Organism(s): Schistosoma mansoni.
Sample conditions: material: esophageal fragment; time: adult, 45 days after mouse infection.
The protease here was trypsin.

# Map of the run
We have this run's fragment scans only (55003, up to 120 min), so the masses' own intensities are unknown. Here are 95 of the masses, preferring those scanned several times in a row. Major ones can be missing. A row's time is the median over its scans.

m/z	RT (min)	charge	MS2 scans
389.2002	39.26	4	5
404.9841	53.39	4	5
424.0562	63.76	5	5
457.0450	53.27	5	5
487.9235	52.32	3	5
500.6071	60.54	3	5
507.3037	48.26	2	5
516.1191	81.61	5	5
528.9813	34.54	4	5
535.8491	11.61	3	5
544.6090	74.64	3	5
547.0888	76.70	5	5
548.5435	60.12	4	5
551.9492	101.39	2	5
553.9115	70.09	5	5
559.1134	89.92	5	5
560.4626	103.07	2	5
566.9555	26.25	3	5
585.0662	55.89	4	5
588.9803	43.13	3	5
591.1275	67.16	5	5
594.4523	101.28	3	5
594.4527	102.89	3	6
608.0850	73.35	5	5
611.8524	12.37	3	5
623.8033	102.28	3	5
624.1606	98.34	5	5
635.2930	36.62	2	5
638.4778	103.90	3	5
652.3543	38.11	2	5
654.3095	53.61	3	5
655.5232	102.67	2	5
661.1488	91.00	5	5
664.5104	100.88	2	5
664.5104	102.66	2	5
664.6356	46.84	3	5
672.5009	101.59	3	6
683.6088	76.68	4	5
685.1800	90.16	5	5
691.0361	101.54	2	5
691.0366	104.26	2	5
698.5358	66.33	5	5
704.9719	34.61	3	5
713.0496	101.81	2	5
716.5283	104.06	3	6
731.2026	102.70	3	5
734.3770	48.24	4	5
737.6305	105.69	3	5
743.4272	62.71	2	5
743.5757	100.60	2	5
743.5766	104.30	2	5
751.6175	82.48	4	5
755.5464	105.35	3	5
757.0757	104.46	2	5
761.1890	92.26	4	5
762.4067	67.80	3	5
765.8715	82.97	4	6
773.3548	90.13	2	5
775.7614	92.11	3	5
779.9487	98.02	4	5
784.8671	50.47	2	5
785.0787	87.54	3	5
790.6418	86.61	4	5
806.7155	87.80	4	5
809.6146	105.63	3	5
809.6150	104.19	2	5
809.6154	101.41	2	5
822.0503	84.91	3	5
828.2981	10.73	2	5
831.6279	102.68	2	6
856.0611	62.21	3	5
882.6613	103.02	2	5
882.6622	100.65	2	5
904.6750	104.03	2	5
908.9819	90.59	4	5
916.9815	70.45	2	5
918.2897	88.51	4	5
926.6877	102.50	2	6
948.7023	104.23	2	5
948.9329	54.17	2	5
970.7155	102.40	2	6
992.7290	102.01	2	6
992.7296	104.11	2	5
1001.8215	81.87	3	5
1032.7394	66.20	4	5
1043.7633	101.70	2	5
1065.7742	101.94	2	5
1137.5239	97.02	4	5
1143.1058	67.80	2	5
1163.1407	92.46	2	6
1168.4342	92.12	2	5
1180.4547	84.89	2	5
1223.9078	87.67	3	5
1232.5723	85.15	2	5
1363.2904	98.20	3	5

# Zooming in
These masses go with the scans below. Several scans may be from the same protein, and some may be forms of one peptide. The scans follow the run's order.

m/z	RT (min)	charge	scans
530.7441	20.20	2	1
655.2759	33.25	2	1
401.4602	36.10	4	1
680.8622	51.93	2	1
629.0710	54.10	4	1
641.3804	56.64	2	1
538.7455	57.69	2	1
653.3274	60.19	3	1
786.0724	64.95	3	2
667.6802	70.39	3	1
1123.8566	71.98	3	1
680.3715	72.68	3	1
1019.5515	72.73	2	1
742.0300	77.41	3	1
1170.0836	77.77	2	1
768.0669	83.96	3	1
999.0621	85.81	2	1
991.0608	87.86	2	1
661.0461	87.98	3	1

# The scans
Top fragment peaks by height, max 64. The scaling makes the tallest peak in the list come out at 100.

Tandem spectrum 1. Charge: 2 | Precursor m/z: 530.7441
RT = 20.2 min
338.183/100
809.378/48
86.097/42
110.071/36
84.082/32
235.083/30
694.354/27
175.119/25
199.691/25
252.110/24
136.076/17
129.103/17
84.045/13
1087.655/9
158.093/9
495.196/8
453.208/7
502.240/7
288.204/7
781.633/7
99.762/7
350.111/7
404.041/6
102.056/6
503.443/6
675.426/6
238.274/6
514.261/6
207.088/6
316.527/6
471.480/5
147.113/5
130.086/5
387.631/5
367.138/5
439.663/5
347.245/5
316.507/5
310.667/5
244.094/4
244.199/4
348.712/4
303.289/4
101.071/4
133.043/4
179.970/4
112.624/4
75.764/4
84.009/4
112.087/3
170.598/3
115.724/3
Fragment matches: y1+ +R 175.12, y2+ +Y 338.18, y3+ +D 453.21, y5+ +QI 694.35, y6+ +D 809.38, b2+ +NH 252.11, b3+ +D 367.14, b4+ +Q 495.20, y1-NH3+ 158.09, b2-NH3+ 235.08, b3-NH3+ 350.11, int. DQ 244.09, Q-NH3 immonium 84.05, L/I immonium 86.10, Q immonium 101.07, H immonium 110.07, R-NH3 immonium 112.09, Y immonium 136.08
Call: NHDQIDYR
Probability: 99%

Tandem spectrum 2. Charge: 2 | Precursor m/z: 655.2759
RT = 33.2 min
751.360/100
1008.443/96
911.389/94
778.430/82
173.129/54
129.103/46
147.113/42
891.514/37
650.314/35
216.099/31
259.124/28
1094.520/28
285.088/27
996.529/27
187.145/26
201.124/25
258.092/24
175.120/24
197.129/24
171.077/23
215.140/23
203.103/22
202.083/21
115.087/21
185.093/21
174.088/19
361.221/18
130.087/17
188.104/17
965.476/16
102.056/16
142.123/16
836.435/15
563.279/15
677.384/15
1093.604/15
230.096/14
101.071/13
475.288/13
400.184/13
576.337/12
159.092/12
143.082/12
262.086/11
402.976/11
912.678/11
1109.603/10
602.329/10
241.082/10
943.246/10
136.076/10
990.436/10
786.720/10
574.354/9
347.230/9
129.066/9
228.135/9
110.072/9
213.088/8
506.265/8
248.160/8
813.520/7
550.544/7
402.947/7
Fragment matches: y1+ +R 175.12, y3+ +VS 361.22, y5+ +SD 563.28, y6+ +S 650.31, y7+ +T 751.36, y8+ +C(+57.02) 911.39, y9+ +P 1008.44, y9-H2O+ 990.44, W immonium 159.09
Call: WDPC(+57.02)TSSDVSR
Probability: 99%

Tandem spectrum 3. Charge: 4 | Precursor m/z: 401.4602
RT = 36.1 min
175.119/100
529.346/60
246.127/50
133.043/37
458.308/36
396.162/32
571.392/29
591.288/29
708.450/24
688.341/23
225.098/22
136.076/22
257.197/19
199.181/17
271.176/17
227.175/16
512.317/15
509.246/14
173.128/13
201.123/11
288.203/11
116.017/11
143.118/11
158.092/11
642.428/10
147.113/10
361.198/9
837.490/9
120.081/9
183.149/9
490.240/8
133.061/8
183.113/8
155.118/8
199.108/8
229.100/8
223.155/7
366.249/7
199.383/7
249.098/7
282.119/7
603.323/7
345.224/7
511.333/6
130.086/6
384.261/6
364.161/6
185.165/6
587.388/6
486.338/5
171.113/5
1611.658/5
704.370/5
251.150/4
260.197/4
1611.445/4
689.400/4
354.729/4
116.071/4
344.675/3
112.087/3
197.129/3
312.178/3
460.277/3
Fragment matches: y1+ +R 175.12, y3+ +VA 345.22, y4+ +L 458.31, y5+ +I 571.39, y6+ +H 708.45, y6++ 354.73, y7+ +E 837.49, b2+ +SH 225.10, b3+ +G 282.12, b4+ +N 396.16, b5+ +I 509.25, y1-NH3+ 158.09, int. PEH 364.16, int. PEHILV 689.40, R-NH3 immonium 112.09, C(cam) immonium 133.04
Call: SHGNIC(+57.02)PEHILVAR
Probability: 99%

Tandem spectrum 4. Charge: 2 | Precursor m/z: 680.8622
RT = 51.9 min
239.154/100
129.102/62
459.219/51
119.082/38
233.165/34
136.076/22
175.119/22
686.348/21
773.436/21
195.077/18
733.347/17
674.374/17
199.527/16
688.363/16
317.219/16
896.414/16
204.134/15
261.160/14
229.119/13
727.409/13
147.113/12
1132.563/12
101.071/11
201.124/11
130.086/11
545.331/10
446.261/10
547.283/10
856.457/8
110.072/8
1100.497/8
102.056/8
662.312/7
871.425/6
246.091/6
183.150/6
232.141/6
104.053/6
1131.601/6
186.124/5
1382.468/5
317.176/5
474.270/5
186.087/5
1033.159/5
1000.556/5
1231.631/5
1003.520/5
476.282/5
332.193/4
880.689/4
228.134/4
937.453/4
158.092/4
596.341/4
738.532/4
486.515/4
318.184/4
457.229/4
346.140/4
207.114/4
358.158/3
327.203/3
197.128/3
Fragment matches: y1+ +K 147.11, y2+ +G 204.13, y3+ +I 317.22, y4+ +E 446.26, y5+ +V 545.33, y6+ +E 674.37, y7+ +V 773.44, y10+ +MNL 1131.60, y1-H2O+ 129.10, y1-NH3+ 130.09, y2-H2O+ 186.12, Q immonium 101.07, E immonium 102.06, M immonium 104.05
Call: TQMNLVEVEIGK
Probability: 99%
Likely also present: KVEFGLPDLEGR (2+), giving y1+ 175.12, y2+ 232.14, y4+ 474.27, y6+ 686.35, y8+ 856.46, y9+ 1003.52, y10+ 1132.56, y11+ 1231.63

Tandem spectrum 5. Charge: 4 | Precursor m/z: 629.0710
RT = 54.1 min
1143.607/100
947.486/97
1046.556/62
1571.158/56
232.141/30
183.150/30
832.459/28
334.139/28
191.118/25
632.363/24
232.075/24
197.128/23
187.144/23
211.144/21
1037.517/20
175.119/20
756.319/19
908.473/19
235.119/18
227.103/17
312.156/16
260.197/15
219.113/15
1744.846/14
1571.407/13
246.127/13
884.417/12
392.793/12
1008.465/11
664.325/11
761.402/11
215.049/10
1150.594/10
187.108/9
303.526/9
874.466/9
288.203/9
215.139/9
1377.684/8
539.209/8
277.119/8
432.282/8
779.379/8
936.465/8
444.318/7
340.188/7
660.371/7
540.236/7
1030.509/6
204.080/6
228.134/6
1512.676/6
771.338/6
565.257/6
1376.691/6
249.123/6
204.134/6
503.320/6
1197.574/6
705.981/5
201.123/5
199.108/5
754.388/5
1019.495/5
Fragment matches: y2+ +IK 260.20, y4+ +TA 432.28, y5+ +A 503.32, y6+ +E 632.36, y7+ +E 761.40, y8+ +F 908.47, y9+ +E 1037.52, y10+ +I 1150.59, y12+ +PE 1376.69, b2+ +AC(+57.02) 232.08, b9+ 1008.47, y9-H2O+ 1019.50, a2+ 204.08, y12+ 13C 1377.68
Call: AC(+57.02)LPHMQAVKPEIEFEEATAIK as its M+1 isotope
Probability: 99%

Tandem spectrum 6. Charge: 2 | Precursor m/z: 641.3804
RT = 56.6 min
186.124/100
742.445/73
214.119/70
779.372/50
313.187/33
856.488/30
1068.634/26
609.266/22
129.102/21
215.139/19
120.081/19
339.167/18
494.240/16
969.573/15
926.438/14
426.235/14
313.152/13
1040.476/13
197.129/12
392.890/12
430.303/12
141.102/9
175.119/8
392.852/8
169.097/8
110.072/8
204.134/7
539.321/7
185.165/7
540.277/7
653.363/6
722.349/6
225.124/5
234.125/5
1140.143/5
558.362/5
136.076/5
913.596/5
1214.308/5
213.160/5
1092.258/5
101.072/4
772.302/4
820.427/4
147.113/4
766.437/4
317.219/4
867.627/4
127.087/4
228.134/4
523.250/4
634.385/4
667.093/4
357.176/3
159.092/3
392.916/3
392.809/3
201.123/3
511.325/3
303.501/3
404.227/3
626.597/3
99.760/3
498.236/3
Fragment matches: y1+ +K 147.11, y2+ +G 204.13, y3+ +L 317.22, y4+ +L 430.30, y5+ +Q 558.36, y7+ +PS 742.45, y8+ +N 856.49, y9+ +L 969.57, y10+ +V 1068.63, b2+ +NV 214.12, b3+ +V 313.19, y1-H2O+ 129.10, a2+ 186.12, int. VL-CO 185.17, int. VL 213.16, int. LN 228.13, int. PSQ 313.15, int. PSQL 426.24, int. PSQLL 539.32, Q immonium 101.07
Call: NVVLNPSQLLGK
Probability: 99%

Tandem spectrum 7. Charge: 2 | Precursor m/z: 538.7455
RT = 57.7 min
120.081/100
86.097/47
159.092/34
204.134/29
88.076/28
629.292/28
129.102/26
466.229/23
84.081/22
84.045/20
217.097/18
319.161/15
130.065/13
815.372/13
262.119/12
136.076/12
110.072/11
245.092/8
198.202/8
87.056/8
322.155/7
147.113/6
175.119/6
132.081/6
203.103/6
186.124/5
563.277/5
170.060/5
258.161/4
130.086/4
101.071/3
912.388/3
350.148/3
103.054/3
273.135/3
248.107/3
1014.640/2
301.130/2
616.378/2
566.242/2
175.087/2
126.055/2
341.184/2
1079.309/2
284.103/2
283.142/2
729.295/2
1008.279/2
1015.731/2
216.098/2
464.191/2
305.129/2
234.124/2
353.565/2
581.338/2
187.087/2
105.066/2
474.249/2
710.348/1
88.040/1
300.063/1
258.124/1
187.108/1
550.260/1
Fragment matches: y1+ +K 147.11, y2+ +G 204.13, y3+ +D 319.16, y4+ +F 466.23, y5+ +Y 629.29, y6+ +W 815.37, b2+ +FN 262.12, y1-H2O+ 129.10, y1-NH3+ 130.09, y2-H2O+ 186.12, y2-NH3+ 187.11, y7-NH3+ 912.39, b2-NH3+ 245.09, a2+ 234.12, int. NW-CO 273.14, int. NW 301.13, int. WY-CO 322.16, int. WY 350.15, int. NWY 464.19, K-NH3 immonium 84.08, N immonium 87.06, D immonium 88.04, F immonium 120.08, Y immonium 136.08, W immonium 159.09
Call: FNWYFDGK
Probability: 99%

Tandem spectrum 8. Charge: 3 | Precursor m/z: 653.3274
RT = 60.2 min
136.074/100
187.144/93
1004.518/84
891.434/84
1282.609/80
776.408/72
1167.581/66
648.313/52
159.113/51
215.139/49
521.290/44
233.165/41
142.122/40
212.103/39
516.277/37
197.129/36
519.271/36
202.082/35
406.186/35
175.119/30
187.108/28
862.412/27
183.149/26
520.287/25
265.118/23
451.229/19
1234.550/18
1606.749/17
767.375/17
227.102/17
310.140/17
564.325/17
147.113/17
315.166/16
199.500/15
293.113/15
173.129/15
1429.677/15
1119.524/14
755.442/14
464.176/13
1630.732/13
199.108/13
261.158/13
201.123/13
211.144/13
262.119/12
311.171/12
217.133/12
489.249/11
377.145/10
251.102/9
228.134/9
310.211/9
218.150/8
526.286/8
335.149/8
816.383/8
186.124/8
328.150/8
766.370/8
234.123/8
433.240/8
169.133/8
Fragment matches: y1+ +R 175.12, y2+ +C(+57.02) 335.15, y3+ +A 406.19, y4+ +I 519.27, y5+ +E 648.31, y6+ +K 776.41, y7+ +D 891.43, y8+ +L 1004.52, y9+ +Y 1167.58, y10+ +D 1282.61, y11+ +F 1429.68, b2+ +IT 215.14, b2-H2O+ 197.13, b3-H2O+ 310.21, a2+ 187.14, int. LS-CO 173.13, int. LS 201.12, int. SN 202.08, int. NF-CO 234.12, int. NF 262.12, int. LSN 315.17, int. NFD 377.15, int. SNFD 464.18, Y immonium 136.07
Call: ITLSNFDYLDKEIAC(+57.02)R
Probability: 99%

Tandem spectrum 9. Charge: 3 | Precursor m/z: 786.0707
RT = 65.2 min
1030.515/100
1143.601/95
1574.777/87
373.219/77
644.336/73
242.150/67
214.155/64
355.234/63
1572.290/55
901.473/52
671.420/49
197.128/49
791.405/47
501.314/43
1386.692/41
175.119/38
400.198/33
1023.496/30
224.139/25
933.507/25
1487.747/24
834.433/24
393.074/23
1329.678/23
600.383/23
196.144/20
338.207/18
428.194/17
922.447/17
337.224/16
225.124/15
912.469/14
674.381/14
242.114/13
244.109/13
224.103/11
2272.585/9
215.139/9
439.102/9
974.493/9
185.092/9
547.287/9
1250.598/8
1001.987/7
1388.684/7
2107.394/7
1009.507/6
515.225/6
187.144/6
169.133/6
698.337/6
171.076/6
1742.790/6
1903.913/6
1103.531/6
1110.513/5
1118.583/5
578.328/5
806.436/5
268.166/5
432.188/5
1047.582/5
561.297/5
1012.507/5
Fragment matches: y1+ +R 175.12, y3+ +PT 373.22, y4+ +K 501.31, y5+ +V 600.38, y6+ +A 671.42, y8+ +DD 901.47, y9+ +E 1030.52, y10+ +L 1143.60, y11+ +W 1329.68, y12+ +G 1386.69, y13+ +T 1487.75, y14+ +S 1574.78, b2+ +QL 242.15, b3+ +L 355.23, y9-H2O+ 1012.51, b2-H2O+ 224.14, b2-NH3+ 225.12, b3-H2O+ 337.22, b3-NH3+ 338.21, b6-H2O+ 578.33, b10-H2O+ 1009.51, a2+ 214.16, int. PS 185.09, int. PSG-H2O 224.10, int. PSG 242.11, int. GW 244.11, int. PSGW 428.19, int. GWST 432.19, int. PSGWS 515.23
Call: QLLPSGWSTGWLEDDAVKPTR
Probability: 99%

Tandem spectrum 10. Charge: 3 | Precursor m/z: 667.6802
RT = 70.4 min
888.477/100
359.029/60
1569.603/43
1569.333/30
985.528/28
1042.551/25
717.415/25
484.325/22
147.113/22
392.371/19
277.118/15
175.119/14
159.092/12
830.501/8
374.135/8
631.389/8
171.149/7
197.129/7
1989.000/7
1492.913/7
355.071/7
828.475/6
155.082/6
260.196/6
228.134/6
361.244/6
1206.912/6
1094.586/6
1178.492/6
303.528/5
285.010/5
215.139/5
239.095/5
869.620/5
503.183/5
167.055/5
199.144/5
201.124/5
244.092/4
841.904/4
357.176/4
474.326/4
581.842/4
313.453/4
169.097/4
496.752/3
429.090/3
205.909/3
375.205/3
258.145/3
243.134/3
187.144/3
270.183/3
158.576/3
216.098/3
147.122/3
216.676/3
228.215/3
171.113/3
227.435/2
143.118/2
Fragment matches: y1+ +R 175.12, y4+ +PVL 484.33, y5+ +F 631.39, y7+ +PC(+57.02) 888.48, y8+ +P 985.53, y9+ +G 1042.55, b2+ +VV 199.14, b3+ +A 270.18, a2+ 171.15, int. GLG 228.13, int. FGLG 375.21
Call: VVAENEFGLGPPC(+57.02)FPVLR
Probability: 90%

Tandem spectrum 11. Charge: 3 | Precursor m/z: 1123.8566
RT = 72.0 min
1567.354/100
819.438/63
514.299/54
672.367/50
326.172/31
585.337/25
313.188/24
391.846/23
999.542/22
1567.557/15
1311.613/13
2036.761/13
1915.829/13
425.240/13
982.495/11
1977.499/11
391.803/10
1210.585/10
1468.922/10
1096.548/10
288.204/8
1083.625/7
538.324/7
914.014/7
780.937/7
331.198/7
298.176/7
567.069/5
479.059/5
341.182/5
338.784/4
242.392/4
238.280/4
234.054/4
Fragment matches: y2+ +LR 288.20, y4+ +PE 514.30, y5+ +A 585.34, y6+ +S 672.37, y7+ +F 819.44, y8+ +Y 982.50, y9+ +N 1096.55, y10+ +N 1210.59, b4-H2O+ 341.18, int. SLP 298.18, int. LPD 326.17, int. PDIV 425.24, int. PDIVL 538.32
Call: ASSLPDIVLTGFGHESDSDETNNYFSAPELR as its M+1 isotope
Probability: 90%

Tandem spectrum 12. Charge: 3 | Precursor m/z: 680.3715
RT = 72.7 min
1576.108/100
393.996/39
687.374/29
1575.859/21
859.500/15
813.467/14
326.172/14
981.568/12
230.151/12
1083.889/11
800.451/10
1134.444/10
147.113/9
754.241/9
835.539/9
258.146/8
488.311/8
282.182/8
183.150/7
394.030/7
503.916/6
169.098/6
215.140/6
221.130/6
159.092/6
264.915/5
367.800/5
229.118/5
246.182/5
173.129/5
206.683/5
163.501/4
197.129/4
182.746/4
Fragment matches: y1+ +K 147.11, y2+ +V 246.18, y4+ +IE 488.31, y7+ +PLD 813.47, y9+ +PA 981.57, b3+ +IPA 282.18, b6+ +LYE 687.37, b7+ +I 800.45, a2+ 183.15, int. PLD 326.17
Call: IPALYEIC(+57.02)PPAPLDIEVK as its M+1 isotope
Probability: 90%

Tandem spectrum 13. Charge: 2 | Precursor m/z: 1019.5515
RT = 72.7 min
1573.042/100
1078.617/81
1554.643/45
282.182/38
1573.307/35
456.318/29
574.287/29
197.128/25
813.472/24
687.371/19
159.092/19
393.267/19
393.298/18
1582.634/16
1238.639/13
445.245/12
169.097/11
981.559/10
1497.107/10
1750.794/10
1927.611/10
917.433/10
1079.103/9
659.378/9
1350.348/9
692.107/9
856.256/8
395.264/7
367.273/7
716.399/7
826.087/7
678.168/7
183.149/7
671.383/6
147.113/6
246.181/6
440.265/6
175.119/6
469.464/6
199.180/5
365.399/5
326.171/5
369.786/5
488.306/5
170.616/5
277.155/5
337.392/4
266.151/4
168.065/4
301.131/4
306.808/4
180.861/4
Fragment matches: y1+ +K 147.11, y2+ +V 246.18, y4+ +IE 488.31, y7+ +PLD 813.47, y9+ +PA 981.56, y10+ +P 1078.62, y11+ +C(+57.02) 1238.64, b3+ +IPA 282.18, b4+ +L 395.26, b6+ +YE 687.37, a2+ 183.15, a4+ 367.27, a6+ 659.38, int. PPA 266.15, int. PLD 326.17, int. PALY 445.25, int. PALYE 574.29
Call: IPALYEIC(+57.02)PPAPLDIEVK
Probability: 99%

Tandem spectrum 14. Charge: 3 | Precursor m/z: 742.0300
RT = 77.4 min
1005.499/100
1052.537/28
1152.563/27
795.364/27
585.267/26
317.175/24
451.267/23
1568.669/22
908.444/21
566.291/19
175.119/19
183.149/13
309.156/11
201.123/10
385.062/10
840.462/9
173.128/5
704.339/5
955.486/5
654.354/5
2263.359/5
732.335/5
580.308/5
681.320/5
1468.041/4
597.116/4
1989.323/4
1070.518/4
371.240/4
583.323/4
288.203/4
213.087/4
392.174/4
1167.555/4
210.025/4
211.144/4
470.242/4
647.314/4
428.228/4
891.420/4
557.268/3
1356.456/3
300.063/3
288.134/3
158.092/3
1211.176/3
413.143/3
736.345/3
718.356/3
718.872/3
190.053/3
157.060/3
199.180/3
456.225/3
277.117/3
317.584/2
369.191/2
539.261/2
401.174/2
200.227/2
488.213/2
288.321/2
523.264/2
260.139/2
Fragment matches: y1+ +R 175.12, y2+ +L 288.20, y3+ +Y 451.27, y4+ +D 566.29, y5+ +D 681.32, y6+ +N 795.36, y7+ +L 908.44, y8+ +P 1005.50, y9+ +F 1152.56, b2+ +VT 201.12, y1-NH3+ 158.09, y7-NH3+ 891.42, b3-H2O+ 369.19, b4-H2O+ 470.24, a2+ 173.13, precursor-NH3+++ 736.35, int. PL-CO 183.15, int. PL 211.14, int. TW-CO 260.14, int. FE 277.12, int. TW 288.13, int. PPN 309.16, int. PPNF 456.23, int. PNFE 488.21, int. PPNFE 585.27, int. PPNFEF 732.34
Call: VTWTPPNFEFPLNDDYLR
Probability: 99%

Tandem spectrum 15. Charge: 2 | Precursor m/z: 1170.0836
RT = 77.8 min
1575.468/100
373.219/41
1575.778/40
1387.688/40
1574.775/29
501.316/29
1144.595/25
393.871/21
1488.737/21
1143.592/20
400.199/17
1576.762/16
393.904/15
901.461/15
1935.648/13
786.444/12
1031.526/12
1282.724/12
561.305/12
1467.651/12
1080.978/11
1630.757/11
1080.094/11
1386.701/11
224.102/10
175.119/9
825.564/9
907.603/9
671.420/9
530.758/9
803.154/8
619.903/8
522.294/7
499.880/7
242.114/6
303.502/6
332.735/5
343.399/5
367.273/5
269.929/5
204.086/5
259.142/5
Against scan 9, the neutral mass is about 17.04 Da lighter. The peaks in common include that scan's y1+, y3+, y4+, y6+, y8+, y10+, y12+ and y14+.
Fragment matches: y1+ +R 175.12, y3+ +PT 373.22, y4+ +K 501.32, y6+ +AV 671.42, y7+ +D 786.44, y8+ +D 901.46, y10+ +LE 1143.59, y12+ +GW 1386.70, y14+ +ST 1574.78, b5+ 522.29, y2-NH3+ 259.14, b6-H2O+ 561.31, int. PSG-H2O 224.10, int. PSG 242.11, y10+ 13C 1144.60, y14+ 13C 1575.78
Call: (-17.03)-QLLPSGWSTGWLEDDAVKPTR
Probability: 99%

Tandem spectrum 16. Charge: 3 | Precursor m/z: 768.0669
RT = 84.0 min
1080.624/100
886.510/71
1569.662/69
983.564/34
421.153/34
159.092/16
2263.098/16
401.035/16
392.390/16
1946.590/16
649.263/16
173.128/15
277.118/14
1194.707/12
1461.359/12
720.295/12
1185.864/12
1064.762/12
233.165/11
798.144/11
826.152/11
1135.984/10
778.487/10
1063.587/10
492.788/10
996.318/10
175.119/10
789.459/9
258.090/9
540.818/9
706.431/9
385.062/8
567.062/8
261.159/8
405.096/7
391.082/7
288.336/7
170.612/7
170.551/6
Fragment matches: y1+ +R 175.12, y6+ 789.46, y7+ +P 886.51, y8+ +P 983.56, y9+ +P 1080.62, y9++ 540.82, b2+ +FE 277.12, y9-NH3+ 1063.59, int. PC(+57.02) 258.09, int. PC(+57.02)Y 421.15, int. PC(+57.02)YID 649.26, W immonium 159.09
Call: FELPC(+57.02)YIDALPPPTIIWTR
Probability: 90%

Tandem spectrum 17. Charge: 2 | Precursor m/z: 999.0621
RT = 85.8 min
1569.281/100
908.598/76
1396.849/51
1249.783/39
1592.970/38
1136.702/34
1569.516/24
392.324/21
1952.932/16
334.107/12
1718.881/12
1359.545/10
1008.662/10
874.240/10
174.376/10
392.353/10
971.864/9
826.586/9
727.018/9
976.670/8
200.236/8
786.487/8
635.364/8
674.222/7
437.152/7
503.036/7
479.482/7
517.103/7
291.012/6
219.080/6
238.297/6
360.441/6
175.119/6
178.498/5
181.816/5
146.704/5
Fragment matches: y1+ +R 175.12, y8+ 908.60, y10+ +EV 1136.70, y11+ +L 1249.78, y12+ +F 1396.85, y14+ +PV 1592.97, b2+ +M(+15.99)A 219.08, b3+ +D 334.11
Call: M(+15.99)ADAPVFLEVPIPLLTVR
Probability: 90%

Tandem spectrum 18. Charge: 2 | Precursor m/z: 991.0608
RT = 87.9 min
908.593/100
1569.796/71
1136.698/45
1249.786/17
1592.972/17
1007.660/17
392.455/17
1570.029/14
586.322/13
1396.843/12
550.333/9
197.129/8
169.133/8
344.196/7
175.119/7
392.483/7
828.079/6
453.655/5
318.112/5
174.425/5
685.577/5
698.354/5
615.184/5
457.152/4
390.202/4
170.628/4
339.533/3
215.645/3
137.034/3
Compared with scan 17, the neutral mass is about 16.00 Da lighter. Recurring here: scan 17's y1+, y8+, y10+, y11+, y12+ and y14+. Shifted by that mass: that scan's b3+ to 318.11.
Fragment matches: y1+ +R 175.12, y8+ 908.59, y9+ +V 1007.66, y10+ +E 1136.70, y11+ +L 1249.79, y12+ +F 1396.84, y14+ +PV 1592.97, b3+ +MAD 318.11, int. PV-CO 169.13, int. PV 197.13, int. PVF 344.20, int. FLE 390.20, int. PVFLE 586.32
Call: MADAPVFLEVPIPLLTVR
Probability: 90%

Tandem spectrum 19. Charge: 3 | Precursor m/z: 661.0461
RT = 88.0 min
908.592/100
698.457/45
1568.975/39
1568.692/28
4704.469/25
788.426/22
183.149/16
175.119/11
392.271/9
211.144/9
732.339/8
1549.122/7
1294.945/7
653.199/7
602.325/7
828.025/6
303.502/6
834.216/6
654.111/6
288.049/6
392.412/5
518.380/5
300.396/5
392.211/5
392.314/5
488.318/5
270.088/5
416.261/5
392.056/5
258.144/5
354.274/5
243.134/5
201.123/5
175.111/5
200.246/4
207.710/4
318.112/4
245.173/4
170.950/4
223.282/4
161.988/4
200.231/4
The same neutral mass as scan 18, in a different charge state and at about the same time. Recurring here: scan 18's b3+, y1+ and y8+.
Fragment matches: y1+ +R 175.12, y4+ +LTV 488.32, y6+ +PL 698.46, y8+ +PI 908.59, b3+ +MAD 318.11, b7+ 732.34
Call: MADAPVFLEVPIPLLTVR
Probability: 90%

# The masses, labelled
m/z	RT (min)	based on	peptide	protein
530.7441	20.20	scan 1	NHDQIDYR	Serine/threonine kinase (A0A3Q0KQ72)
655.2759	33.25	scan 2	WDPC(+57.02)TSSDVSR	Serine/threonine kinase (A0A3Q0KQ72)
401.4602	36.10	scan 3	SHGNIC(+57.02)PEHILVAR	Serine/threonine kinase (A0A3Q0KQ72)
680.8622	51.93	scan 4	TQMNLVEVEIGK	Serine/threonine kinase (A0A3Q0KQ72)
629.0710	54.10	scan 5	AC(+57.02)LPHMQAVKPEIEFEEATAIK as its M+1 isotope	Serine/threonine kinase (A0A3Q0KQ72)
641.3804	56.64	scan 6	NVVLNPSQLLGK	Serine/threonine kinase (A0A3Q0KQ72)
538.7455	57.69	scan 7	FNWYFDGK	Serine/threonine kinase (A0A3Q0KQ72)
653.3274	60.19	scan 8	ITLSNFDYLDKEIAC(+57.02)R	Serine/threonine kinase (A0A3Q0KQ72)
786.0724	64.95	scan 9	QLLPSGWSTGWLEDDAVKPTR	Serine/threonine kinase (A0A3Q0KQ72)
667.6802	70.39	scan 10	VVAENEFGLGPPC(+57.02)FPVLR	Serine/threonine kinase (A0A3Q0KQ72)
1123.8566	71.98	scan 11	ASSLPDIVLTGFGHESDSDETNNYFSAPELR as its M+1 isotope	Serine/threonine kinase (A0A3Q0KQ72)
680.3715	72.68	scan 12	IPALYEIC(+57.02)PPAPLDIEVK as its M+1 isotope	Serine/threonine kinase (A0A3Q0KQ72)
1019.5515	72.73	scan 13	IPALYEIC(+57.02)PPAPLDIEVK	Serine/threonine kinase (A0A3Q0KQ72)
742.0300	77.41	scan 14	VTWTPPNFEFPLNDDYLR	Serine/threonine kinase (A0A3Q0KQ72)
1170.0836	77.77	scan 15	(-17.03)-QLLPSGWSTGWLEDDAVKPTR	Serine/threonine kinase (A0A3Q0KQ72)
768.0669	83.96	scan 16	FELPC(+57.02)YIDALPPPTIIWTR	Serine/threonine kinase (A0A3Q0KQ72)
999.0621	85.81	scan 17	M(+15.99)ADAPVFLEVPIPLLTVR	Serine/threonine kinase (A0A3Q0KQ72)
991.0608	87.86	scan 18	MADAPVFLEVPIPLLTVR	Serine/threonine kinase (A0A3Q0KQ72)
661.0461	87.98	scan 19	MADAPVFLEVPIPLLTVR	Serine/threonine kinase (A0A3Q0KQ72)

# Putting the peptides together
- Scans 1, 2, 3, 4, 5, 6, 7, 8, 9, 10, 11, 12, 13, 14, 15, 16, 17, 18 and 19: 15 peptides of Serine/threonine kinase (A0A3Q0KQ72). These scans cover residues 422-433, 914-931, 936-957, 975-986, 1244-1254, 1339-1356, 1371-1388, 1392-1399, 1554-1569, 1891-1898, 1960-1977, 1982-2000, 2978-2998, 3048-3061 and 3063-3093 of its 3252 residues.